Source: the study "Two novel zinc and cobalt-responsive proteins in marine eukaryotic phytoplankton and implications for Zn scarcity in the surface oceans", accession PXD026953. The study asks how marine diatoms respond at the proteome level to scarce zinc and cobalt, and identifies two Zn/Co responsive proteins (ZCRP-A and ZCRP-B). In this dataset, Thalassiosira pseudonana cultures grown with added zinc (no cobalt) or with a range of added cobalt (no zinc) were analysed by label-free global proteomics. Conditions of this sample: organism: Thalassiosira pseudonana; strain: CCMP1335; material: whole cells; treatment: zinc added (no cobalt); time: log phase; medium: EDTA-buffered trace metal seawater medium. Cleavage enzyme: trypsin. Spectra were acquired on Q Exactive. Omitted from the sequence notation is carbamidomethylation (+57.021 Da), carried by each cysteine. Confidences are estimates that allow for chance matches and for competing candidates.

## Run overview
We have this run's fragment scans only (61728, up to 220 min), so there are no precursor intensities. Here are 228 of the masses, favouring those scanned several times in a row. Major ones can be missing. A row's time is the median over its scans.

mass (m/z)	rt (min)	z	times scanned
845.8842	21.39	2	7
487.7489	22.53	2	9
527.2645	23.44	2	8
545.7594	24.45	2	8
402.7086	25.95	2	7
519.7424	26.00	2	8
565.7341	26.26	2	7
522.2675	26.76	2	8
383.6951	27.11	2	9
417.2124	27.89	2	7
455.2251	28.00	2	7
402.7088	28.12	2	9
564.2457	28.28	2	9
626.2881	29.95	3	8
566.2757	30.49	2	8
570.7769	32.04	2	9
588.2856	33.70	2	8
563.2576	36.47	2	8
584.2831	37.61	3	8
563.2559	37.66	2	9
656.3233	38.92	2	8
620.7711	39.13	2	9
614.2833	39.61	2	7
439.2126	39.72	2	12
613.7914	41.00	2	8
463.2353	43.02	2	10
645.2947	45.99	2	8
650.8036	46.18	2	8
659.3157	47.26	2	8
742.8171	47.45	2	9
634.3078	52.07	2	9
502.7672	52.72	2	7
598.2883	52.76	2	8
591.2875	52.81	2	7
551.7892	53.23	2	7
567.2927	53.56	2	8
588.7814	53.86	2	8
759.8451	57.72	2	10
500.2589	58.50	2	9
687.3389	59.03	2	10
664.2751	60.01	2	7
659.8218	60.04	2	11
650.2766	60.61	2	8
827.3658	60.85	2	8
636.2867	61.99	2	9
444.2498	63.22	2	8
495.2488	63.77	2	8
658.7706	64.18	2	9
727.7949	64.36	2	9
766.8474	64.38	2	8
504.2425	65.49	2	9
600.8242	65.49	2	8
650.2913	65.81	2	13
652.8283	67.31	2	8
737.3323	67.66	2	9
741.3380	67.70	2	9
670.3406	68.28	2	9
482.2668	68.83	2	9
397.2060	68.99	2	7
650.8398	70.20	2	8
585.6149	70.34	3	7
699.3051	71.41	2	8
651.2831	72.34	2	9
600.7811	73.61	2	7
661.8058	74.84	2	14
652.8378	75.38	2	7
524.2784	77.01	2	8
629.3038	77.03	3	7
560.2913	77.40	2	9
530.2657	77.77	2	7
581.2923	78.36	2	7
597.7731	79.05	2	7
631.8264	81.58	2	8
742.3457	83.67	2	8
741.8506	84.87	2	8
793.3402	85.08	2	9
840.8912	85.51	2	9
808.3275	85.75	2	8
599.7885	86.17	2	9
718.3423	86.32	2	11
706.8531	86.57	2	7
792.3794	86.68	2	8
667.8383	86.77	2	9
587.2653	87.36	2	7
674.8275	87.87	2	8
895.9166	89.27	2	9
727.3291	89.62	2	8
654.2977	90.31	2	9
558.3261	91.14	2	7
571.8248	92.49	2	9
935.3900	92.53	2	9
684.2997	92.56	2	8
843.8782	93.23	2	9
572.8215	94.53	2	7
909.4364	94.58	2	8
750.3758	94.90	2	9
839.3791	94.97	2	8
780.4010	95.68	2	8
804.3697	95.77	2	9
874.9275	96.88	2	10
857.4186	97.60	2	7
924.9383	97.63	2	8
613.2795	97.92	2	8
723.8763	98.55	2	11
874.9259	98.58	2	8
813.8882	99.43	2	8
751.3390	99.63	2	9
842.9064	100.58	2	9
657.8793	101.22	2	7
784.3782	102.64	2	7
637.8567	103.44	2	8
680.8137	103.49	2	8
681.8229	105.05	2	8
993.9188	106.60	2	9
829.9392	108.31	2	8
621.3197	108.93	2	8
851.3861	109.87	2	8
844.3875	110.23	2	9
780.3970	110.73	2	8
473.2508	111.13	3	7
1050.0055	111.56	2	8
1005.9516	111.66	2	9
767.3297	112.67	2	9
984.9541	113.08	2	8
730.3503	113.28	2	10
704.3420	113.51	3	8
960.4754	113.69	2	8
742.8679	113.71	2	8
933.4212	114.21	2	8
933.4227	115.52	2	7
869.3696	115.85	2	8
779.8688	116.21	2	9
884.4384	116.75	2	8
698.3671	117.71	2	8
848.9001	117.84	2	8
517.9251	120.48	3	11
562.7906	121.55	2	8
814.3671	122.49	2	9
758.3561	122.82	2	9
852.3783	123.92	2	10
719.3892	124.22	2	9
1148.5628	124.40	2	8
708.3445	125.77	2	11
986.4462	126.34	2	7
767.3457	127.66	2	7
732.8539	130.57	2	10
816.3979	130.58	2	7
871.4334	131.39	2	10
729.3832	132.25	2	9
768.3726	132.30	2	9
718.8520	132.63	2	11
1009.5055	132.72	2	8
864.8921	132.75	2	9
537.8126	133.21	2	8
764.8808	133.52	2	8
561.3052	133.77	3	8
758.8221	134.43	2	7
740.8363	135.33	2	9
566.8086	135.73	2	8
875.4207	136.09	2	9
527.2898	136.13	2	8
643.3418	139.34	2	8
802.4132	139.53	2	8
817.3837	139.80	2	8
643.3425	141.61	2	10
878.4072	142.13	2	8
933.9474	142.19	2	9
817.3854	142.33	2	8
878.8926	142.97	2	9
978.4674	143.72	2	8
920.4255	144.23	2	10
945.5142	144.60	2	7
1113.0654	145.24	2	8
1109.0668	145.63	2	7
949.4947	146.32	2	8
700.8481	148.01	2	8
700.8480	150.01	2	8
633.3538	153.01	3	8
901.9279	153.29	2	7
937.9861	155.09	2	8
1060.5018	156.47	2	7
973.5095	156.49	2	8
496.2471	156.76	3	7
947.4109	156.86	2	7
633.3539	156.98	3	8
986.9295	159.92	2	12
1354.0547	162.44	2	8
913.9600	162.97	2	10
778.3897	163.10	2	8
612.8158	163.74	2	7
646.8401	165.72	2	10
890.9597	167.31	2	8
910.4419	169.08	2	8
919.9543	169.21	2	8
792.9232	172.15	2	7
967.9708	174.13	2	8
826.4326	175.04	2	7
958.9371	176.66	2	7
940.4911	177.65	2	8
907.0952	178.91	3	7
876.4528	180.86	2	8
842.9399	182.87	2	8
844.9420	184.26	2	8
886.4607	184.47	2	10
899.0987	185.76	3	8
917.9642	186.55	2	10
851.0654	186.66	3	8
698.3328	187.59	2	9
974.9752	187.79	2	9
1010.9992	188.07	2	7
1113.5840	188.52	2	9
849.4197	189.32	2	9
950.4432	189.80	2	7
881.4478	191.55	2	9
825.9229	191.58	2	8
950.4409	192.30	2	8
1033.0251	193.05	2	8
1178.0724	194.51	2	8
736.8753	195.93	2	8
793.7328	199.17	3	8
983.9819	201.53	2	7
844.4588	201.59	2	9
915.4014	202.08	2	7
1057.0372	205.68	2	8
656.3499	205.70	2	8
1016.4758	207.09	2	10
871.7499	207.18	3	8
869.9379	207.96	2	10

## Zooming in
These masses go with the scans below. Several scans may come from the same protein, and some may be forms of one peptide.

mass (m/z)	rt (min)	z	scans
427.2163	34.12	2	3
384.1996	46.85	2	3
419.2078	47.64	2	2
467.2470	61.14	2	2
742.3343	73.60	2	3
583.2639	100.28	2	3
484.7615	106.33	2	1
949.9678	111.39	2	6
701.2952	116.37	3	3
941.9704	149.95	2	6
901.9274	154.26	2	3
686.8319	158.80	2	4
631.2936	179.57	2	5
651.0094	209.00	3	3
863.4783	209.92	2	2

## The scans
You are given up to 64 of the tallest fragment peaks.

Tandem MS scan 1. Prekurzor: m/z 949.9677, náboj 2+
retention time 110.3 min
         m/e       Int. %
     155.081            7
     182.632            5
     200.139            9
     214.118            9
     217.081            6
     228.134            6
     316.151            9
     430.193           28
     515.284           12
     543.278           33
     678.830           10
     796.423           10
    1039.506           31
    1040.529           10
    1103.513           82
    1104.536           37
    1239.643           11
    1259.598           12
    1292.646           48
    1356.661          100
What each peak is:
1103.513  y9
1259.598  y11
1356.661  y12
678.830  y12++
217.081  b2
316.151  b3
430.193  b4
543.278  b5
796.423  b8
515.284  a5
155.081  int PG
200.139  int NL-CO
214.118  int VN
228.134  int NL
Proposed peptides:
#1 TDVNLPGVPENM[Oxidation]AQEIR (prob. 90%)
Source protein: Eukaryotic translation initiation factor 5A (ief5, B8BWG4, Thalassiosira pseudonana)

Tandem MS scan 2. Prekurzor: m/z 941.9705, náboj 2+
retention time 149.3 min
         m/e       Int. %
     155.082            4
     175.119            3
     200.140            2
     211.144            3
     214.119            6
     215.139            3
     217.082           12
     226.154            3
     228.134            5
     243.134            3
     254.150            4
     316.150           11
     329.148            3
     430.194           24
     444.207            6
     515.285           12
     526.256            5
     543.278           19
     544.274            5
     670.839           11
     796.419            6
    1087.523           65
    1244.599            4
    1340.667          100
Against scan 1, this peptide measures about 15.99 Da lighter. Recurring here: that scan's b2, b3, b4, b5 and b8. Shifted by that mass, divided by the ion's charge: scan 1's y9 to 1087.523, y12 to 1340.667, y12++ to 670.839.
What each peak is:
175.119  y1
1087.523  y9
1340.667  y12
670.839  y12++
217.082  b2
316.150  b3
430.194  b4
543.278  b5
796.419  b8
526.256  b5-NH3
515.285  a5
155.082  int PG
200.140  int NL-CO
211.144  int LP
214.119  int VN
215.139  int EI-CO
228.134  int NL
243.134  int EI
254.150  int PGV
329.148  int DVN
Proposed peptides:
#1 TDVNLPGVPENMAQEIR (prob. 90%)
Source protein: Eukaryotic translation initiation factor 5A (ief5, B8BWG4, Thalassiosira pseudonana)

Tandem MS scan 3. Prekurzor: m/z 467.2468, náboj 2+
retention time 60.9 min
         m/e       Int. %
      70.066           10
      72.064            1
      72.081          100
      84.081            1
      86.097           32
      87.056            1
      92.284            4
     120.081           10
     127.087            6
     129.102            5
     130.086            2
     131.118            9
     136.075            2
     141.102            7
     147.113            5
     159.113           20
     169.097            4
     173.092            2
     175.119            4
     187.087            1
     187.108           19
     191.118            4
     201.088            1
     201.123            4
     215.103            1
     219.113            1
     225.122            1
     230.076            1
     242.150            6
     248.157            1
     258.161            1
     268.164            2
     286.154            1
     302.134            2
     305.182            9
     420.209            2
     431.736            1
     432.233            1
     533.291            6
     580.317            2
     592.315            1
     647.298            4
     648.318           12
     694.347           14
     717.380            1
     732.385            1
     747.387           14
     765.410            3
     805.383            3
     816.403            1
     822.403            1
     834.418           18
What each peak is:
147.113  y1
248.157  y2
305.182  y3
420.209  y4
533.291  y5
648.318  y6
747.387  y7
834.418  y8
187.108  b2
129.102  y1-H2O
130.086  y1-NH3
816.403  y8-H2O
169.097  b2-H2O
268.164  b3-H2O
159.113  a2
215.103  int VD
302.134  int SVD
72.081  immonium V
84.081  immonium K-NH3
86.097  immonium L/I
Proposed peptides:
#1 VSVDIDGTK (prob. 99%)
Source protein: Chitin-binding type-3 domain-containing protein (THAPSDRAFT_bd1882, B8LEN2, Thalassiosira pseudonana)

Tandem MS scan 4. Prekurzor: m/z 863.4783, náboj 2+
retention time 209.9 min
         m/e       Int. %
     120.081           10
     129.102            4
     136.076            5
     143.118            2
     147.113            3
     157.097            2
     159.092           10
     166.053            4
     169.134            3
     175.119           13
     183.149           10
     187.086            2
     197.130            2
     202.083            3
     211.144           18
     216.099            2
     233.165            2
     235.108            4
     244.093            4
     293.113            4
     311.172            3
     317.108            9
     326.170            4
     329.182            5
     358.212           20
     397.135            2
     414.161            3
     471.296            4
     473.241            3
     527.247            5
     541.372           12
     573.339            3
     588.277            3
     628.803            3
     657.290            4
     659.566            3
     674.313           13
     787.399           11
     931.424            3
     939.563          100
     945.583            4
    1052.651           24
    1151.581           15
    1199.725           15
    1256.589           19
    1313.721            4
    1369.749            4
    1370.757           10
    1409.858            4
What each peak is:
175.119  y1
573.339  y5
939.563  y9
1052.651  y10
1199.725  y11
1409.858  y13
202.083  b2
317.108  b3
414.161  b4
527.247  b5
674.313  b6
787.399  b7
397.135  b4-NH3
657.290  b6-NH3
129.102  int VG-CO
157.097  int VG
169.134  int PV-CO
183.149  int PL-CO
197.130  int PV
211.144  int PL
326.170  int DPL
358.212  int PLF
471.296  int PLFI
473.241  int DPLF
120.081  immonium F
Proposed peptides:
#1 SNDPLFIPVAVGLLDR (prob. 99%)
Source protein: Membrane alanine aminopeptidase (THAPSDRAFT_261756, B8BXM0, Thalassiosira pseudonana)
Further peaks fit a co-eluting peptide: ADGIGGFYSGFLPILAK, charge 2, m/z 863.46; its peaks: y1 147.113, b3 244.093, y5 541.372, y9 945.583, y13 1369.749

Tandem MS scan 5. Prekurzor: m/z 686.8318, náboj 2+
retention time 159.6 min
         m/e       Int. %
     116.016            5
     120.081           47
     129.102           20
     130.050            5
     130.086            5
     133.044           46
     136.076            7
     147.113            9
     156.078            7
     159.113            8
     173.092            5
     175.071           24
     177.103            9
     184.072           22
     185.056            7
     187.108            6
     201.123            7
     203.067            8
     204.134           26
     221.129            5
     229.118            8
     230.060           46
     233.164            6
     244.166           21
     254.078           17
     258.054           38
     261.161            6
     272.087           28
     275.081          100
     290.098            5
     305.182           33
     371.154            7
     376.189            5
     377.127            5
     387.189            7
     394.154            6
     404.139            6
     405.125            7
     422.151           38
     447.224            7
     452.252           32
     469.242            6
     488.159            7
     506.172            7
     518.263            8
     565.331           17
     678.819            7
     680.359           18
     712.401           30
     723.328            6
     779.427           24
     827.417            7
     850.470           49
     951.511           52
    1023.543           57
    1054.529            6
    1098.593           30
What each peak is:
147.113  y1
204.134  y2
305.182  y3
452.252  y4
565.331  y5
680.359  y6
779.427  y7
850.470  y8
951.511  y9
1098.593  y10
275.081  b2
422.151  b3
129.102  y1-H2O
130.086  y1-NH3
187.108  y2-NH3
258.054  b2-NH3
404.139  b3-H2O
405.125  b3-NH3
506.172  b4-NH3
133.044  a1
394.154  a3
173.092  int TA
201.123  int DI-CO
229.118  int DI
233.164  int IF-CO
261.161  int IF
376.189  int DIF
387.189  int TAVD
120.081  immonium F
Proposed peptides:
#1 CNFTAVDIFTGK (prob. 99%)
Source protein: Eukaryotic translation initiation factor 5A (ief5, B8BWG4, Thalassiosira pseudonana)

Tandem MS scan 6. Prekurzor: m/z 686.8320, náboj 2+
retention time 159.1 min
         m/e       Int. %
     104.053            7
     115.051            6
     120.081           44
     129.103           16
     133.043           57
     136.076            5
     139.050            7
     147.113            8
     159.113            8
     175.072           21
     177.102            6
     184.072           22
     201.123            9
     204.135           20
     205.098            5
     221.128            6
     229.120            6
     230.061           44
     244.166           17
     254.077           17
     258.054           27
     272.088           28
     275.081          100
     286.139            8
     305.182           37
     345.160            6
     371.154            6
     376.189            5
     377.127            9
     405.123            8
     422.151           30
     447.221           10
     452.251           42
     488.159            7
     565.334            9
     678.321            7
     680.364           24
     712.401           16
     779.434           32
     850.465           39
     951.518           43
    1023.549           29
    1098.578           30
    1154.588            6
The same precursor as scan 5. The peaks in common include that scan's y3, y4, y5, y6, y7, y8, y9 and y10.
What each peak is:
147.113  y1
204.135  y2
305.182  y3
452.251  y4
565.334  y5
680.364  y6
779.434  y7
850.465  y8
951.518  y9
1098.578  y10
275.081  b2
422.151  b3
129.103  y1-H2O
258.054  b2-NH3
405.123  b3-NH3
133.043  a1
678.321  precursor-NH3++
201.123  int DI-CO
229.120  int DI
286.139  int AVD
376.189  int DIF
120.081  immonium F
Proposed peptides:
#1 CNFTAVDIFTGK (prob. 99%)
Source protein: Eukaryotic translation initiation factor 5A (ief5, B8BWG4, Thalassiosira pseudonana)

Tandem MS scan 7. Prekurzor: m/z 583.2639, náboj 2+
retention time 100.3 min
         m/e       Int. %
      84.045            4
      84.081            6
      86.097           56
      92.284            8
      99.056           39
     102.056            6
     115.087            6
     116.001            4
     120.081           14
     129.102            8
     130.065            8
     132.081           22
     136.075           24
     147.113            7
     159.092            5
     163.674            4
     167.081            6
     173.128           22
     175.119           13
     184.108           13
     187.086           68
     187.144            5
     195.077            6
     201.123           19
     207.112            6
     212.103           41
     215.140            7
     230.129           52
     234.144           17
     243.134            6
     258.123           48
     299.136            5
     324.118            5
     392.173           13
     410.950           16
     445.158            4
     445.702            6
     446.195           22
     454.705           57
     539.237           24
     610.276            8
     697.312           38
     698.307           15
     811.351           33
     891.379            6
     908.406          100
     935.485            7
What each peak is:
175.119  y1
392.173  y3
539.237  y4
610.276  y5
697.312  y6
811.351  y7
908.406  y8
454.705  y8++
258.123  b2
891.379  y8-NH3
445.702  y8-H2O++
446.195  y8-NH3++
230.129  a2
184.108  int PN-CO
212.103  int PN
299.136  int PNS
120.081  immonium F
159.092  immonium W
Proposed peptides:
#1 AWPNSAFCGR (prob. 99%)
Source protein: Chitin-binding type-3 domain-containing protein (THAPSDRAFT_bd1882, B8LEN2, Thalassiosira pseudonana)

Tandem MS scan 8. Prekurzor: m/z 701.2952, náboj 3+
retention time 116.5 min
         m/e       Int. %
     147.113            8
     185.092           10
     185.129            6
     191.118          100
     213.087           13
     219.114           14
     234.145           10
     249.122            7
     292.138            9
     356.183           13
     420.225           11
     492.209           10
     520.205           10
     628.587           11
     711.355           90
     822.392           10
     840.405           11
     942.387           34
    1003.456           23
What each peak is:
147.113  y1
234.145  y2
420.225  y3
711.355  y6
356.183  y6++
840.405  y7
1003.456  y8
942.387  y16++
219.114  b2
822.392  y7-H2O
191.118  a2
185.092  int PD-CO
213.087  int PD
292.138  int PGH
520.205  int PDSGY
Proposed peptides:
#1 AFPDSGYCNSYEPGHWSK (prob. 90%)
Source protein: Chitin-binding type-3 domain-containing protein (THAPSDRAFT_bd1882, B8LEN2, Thalassiosira pseudonana)

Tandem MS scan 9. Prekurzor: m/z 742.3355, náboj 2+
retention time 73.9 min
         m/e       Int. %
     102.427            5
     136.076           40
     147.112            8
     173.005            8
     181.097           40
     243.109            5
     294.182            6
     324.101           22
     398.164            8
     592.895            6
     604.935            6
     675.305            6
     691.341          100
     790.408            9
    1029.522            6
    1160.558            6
What each peak is:
147.112  y1
294.182  y2
691.341  y6
790.408  y7
1160.558  y10
324.101  b2
243.109  int NQ
398.164  int PGNE
136.076  immonium Y
Proposed peptides:
#1 YCNQQVPGNEFK (prob. 90%)
Source protein: Chitin-binding type-3 domain-containing protein (THAPSDRAFT_bd1882, B8LEN2, Thalassiosira pseudonana)

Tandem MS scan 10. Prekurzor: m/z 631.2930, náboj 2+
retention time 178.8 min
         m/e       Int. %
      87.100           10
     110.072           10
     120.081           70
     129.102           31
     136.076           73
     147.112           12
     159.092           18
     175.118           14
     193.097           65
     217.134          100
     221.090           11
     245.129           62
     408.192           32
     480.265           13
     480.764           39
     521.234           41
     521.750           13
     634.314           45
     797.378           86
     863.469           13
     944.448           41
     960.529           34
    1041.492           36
What each peak is:
175.118  y1
521.234  y3
634.314  y4
797.378  y5
944.448  y6
1041.492  y7
221.090  b2
193.097  a2
217.134  int PF-CO
245.129  int PF
408.192  int YPF
120.081  immonium F
136.076  immonium Y
159.092  immonium W
Proposed peptides:
#1 GYPFYLWCR (prob. 99%)
Source protein: Chitin-binding type-3 domain-containing protein (THAPSDRAFT_bd1882, B8LEN2, Thalassiosira pseudonana)

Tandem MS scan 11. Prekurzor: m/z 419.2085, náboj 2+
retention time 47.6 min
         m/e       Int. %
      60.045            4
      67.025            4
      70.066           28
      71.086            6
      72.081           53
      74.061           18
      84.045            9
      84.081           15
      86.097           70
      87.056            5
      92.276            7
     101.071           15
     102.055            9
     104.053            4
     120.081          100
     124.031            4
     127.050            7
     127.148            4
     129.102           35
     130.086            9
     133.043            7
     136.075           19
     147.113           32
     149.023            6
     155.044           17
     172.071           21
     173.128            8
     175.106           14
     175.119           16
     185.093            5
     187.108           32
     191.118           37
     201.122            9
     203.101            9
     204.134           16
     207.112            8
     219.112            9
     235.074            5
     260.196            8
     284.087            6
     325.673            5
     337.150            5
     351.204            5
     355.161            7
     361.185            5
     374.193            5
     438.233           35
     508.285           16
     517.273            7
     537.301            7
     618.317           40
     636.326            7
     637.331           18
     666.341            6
What each peak is:
147.113  y1
204.134  y2
351.204  y3
438.233  y4
537.301  y5
666.341  y6
172.071  b2
129.102  y1-H2O
130.086  y1-NH3
187.108  y2-NH3
155.044  b2-NH3
284.087  b3-NH3
60.045  immonium S
72.081  immonium V
84.045  immonium E-H2O
84.081  immonium K-NH3
87.056  immonium N
102.055  immonium E
120.081  immonium F
Proposed peptides:
#1 GNEVSFGK (prob. 99%)
Source protein: Large ribosomal subunit protein uL16c (rpl16, A0T0Y0, Thalassiosira pseudonana)

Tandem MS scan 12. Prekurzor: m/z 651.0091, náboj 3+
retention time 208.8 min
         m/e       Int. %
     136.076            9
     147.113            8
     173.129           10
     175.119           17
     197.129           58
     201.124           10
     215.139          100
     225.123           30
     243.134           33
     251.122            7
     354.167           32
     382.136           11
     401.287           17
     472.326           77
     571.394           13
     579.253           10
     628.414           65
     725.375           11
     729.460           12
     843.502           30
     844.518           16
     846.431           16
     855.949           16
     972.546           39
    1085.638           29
What each peak is: none
Proposed peptides: not identified

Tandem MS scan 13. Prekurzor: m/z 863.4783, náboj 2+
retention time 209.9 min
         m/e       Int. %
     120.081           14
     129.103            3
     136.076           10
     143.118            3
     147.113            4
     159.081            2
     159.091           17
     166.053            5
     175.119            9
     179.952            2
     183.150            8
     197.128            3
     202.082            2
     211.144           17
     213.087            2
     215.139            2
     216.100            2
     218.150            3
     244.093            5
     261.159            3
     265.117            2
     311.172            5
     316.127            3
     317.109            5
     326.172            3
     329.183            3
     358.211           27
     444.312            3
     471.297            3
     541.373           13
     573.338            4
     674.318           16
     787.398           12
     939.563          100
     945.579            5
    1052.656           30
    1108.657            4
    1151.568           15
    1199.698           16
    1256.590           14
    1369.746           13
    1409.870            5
The same precursor as scan 4 and at about the same time. Recurring here: that scan's b3, b6, b7, y1, y5, y9, y10 and y13.
What each peak is:
175.119  y1
573.338  y5
939.563  y9
1052.656  y10
1199.698  y11
1409.870  y13
202.082  b2
317.109  b3
674.318  b6
787.398  b7
183.150  int PL-CO
197.128  int PV
211.144  int PL
213.087  int DP
261.159  int LF
326.172  int DPL
358.211  int PLF
471.297  int PLFI
120.081  immonium F
Proposed peptides:
#1 SNDPLFIPVAVGLLDR (prob. 90%)
Source protein: Membrane alanine aminopeptidase (THAPSDRAFT_261756, B8BXM0, Thalassiosira pseudonana)
Further peaks fit a co-eluting peptide: ADGIGGFYSGFLPILAK, charge 2, m/z 863.46; its peaks: y1 147.113, y2 218.150, b3 244.093, y5 541.373, y9 945.579, y13 1369.746

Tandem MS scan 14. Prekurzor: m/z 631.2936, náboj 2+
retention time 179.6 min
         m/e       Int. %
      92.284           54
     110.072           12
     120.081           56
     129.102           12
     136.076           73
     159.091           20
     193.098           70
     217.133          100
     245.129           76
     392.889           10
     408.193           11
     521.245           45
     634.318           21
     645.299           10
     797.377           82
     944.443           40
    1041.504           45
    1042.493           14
Same precursor as scan 10. Shared peaks include that scan's y4, y5, y6 and y7.
What each peak is:
634.318  y4
797.377  y5
944.443  y6
1041.504  y7
521.245  y7++
193.098  a2
217.133  int PF-CO
245.129  int PF
408.193  int YPF
120.081  immonium F
136.076  immonium Y
159.091  immonium W
Proposed peptides:
#1 GYPFYLWCR (prob. 99%)
Source protein: Chitin-binding type-3 domain-containing protein (THAPSDRAFT_bd1882, B8LEN2, Thalassiosira pseudonana)

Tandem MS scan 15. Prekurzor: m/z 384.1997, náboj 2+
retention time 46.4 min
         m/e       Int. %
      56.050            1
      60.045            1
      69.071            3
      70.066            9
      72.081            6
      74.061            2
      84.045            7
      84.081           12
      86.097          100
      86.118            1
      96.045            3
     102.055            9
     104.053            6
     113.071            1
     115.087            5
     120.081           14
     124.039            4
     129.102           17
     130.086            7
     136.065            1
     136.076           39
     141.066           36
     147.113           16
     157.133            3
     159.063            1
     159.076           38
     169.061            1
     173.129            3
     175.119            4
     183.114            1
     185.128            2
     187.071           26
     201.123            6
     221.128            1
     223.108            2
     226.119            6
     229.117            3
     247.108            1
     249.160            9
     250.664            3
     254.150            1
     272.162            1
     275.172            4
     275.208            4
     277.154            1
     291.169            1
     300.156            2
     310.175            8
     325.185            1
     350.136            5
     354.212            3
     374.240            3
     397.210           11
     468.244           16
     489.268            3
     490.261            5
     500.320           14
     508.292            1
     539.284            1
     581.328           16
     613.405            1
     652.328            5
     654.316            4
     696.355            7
What each peak is:
147.113  y1
310.175  y2
397.210  y3
468.244  y4
581.328  y5
291.169  y5++
696.355  y6
187.071  b2
300.156  b3
129.102  y1-H2O
130.086  y1-NH3
169.061  b2-H2O
159.076  a2
272.162  a3
157.133  int LA-CO
185.128  int LA
201.123  int DL-CO
229.117  int DL
60.045  immonium S
84.081  immonium K-NH3
86.097  immonium L/I
136.076  immonium Y
Proposed peptides:
#1 ADLASYK (prob. 99%)
Source protein: Chitin-binding type-3 domain-containing protein (THAPSDRAFT_bd1882, B8LEN2, Thalassiosira pseudonana)

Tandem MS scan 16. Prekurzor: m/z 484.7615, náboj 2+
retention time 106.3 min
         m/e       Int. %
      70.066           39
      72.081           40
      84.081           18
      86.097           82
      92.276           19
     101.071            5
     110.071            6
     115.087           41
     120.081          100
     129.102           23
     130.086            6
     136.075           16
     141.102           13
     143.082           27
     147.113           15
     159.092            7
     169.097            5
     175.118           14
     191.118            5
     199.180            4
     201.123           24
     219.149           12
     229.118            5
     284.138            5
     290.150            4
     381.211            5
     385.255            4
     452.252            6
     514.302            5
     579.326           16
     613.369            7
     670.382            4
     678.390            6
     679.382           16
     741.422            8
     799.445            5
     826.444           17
What each peak is:
147.113  y1
381.211  y3
452.252  y4
679.382  y6
826.444  y7
143.082  b2
290.150  b3
129.102  y1-H2O
130.086  y1-NH3
115.087  a2
84.081  immonium K-NH3
86.097  immonium L/I
120.081  immonium F
136.075  immonium Y
Proposed peptides:
#1 AAFNLAAYK (prob. 70%)
Source protein: Large ribosomal subunit protein uL16c (rpl16, A0T0Y0, Thalassiosira pseudonana), if the peptide is right

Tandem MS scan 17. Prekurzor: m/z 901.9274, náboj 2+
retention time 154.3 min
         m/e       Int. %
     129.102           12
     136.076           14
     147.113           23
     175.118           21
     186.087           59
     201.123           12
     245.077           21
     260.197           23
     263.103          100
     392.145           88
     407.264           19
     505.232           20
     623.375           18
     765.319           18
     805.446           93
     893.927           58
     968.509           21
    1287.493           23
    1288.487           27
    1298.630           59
What each peak is:
147.113  y1
260.197  y2
407.264  y3
805.446  y7
968.509  y8
1298.630  y11
263.103  b2
392.145  b3
505.232  b4
129.102  y1-H2O
201.123  int LS
245.077  int DE
136.076  immonium Y
Proposed peptides:
#1 FDELSDQYPDSVFIK (prob. 99%)
Source protein: Thioredoxin f (Trx-f, B8BVB7, Thalassiosira pseudonana)

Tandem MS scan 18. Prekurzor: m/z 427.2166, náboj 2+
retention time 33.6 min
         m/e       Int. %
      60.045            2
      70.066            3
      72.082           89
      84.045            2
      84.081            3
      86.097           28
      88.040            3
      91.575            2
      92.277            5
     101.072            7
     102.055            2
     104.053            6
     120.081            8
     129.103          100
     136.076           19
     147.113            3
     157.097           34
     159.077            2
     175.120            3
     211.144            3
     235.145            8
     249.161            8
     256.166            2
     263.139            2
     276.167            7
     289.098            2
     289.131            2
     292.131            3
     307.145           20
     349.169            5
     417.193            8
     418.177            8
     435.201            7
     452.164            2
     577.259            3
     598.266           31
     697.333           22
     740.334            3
What each peak is:
147.113  y1
307.145  y2
435.201  y3
598.266  y4
697.333  y5
349.169  y5++
157.097  b2
256.166  b3
289.131  y2-H2O
417.193  y3-H2O
418.177  y3-NH3
129.103  a2
235.145  int VY-CO
263.139  int VY
289.098  int QC
292.131  int YQ
452.164  int YQC
72.082  immonium V
84.045  immonium Q-NH3
84.081  immonium K-NH3
101.072  immonium Q
136.076  immonium Y
Proposed peptides:
#1 GVVYQCK (prob. 99%)
Source protein: Chitin-binding type-3 domain-containing protein (THAPSDRAFT_bd1882, B8LEN2, Thalassiosira pseudonana)

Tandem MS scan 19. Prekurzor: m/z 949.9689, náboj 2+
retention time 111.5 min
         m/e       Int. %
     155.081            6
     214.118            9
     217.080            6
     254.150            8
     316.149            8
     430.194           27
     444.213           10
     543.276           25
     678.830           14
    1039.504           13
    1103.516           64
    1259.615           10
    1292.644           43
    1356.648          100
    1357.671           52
The same precursor as scan 1. Recurring here: scan 1's b2, b3, b4, b5, y9, y11, y12 and y12++.
What each peak is:
1103.516  y9
1259.615  y11
1356.648  y12
678.830  y12++
217.080  b2
316.149  b3
430.194  b4
543.276  b5
155.081  int PG
214.118  int VN
254.150  int PGV
Proposed peptides:
#1 TDVNLPGVPENM[Oxidation]AQEIR (prob. 90%)
Source protein: Eukaryotic translation initiation factor 5A (ief5, B8BWG4, Thalassiosira pseudonana)

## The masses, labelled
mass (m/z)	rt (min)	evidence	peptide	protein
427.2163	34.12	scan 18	GVVYQCK	Chitin-binding type-3 domain-containing protein (B8LEN2)
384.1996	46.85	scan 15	ADLASYK	Chitin-binding type-3 domain-containing protein (B8LEN2)
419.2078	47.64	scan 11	GNEVSFGK	rpl16
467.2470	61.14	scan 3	VSVDIDGTK	Chitin-binding type-3 domain-containing protein (B8LEN2)
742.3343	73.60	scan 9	YCNQQVPGNEFK	Chitin-binding type-3 domain-containing protein (B8LEN2)
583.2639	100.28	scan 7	AWPNSAFCGR	Chitin-binding type-3 domain-containing protein (B8LEN2)
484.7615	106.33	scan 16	AAFNLAAYK (uncertain)	rpl16, if the peptide is right
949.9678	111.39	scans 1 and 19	TDVNLPGVPENM[Oxidation]AQEIR	ief5
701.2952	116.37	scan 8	AFPDSGYCNSYEPGHWSK	Chitin-binding type-3 domain-containing protein (B8LEN2)
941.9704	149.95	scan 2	TDVNLPGVPENMAQEIR	ief5
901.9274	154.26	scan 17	FDELSDQYPDSVFIK	Trx-f
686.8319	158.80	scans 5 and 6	CNFTAVDIFTGK	ief5
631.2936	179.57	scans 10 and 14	GYPFYLWCR	Chitin-binding type-3 domain-containing protein (B8LEN2)
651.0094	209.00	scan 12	not assigned	-
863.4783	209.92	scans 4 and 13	SNDPLFIPVAVGLLDR	Membrane alanine aminopeptidase (B8BXM0)

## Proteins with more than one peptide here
- Scans 1, 2, 5, 6 and 19: 2 peptides of Eukaryotic translation initiation factor 5A (ief5, B8BWG4, Thalassiosira pseudonana). These scans cover residues 58-69 and 113-129 of its 159 residues.
- Scans 3, 7, 8, 9, 10, 14, 15 and 18: 7 peptides of Chitin-binding type-3 domain-containing protein (THAPSDRAFT_bd1882, B8LEN2, Thalassiosira pseudonana). These scans cover residues 233-242, 299-307, 315-332, 401-412, 456-462, 515-521 and 537-545 of its 570 residues.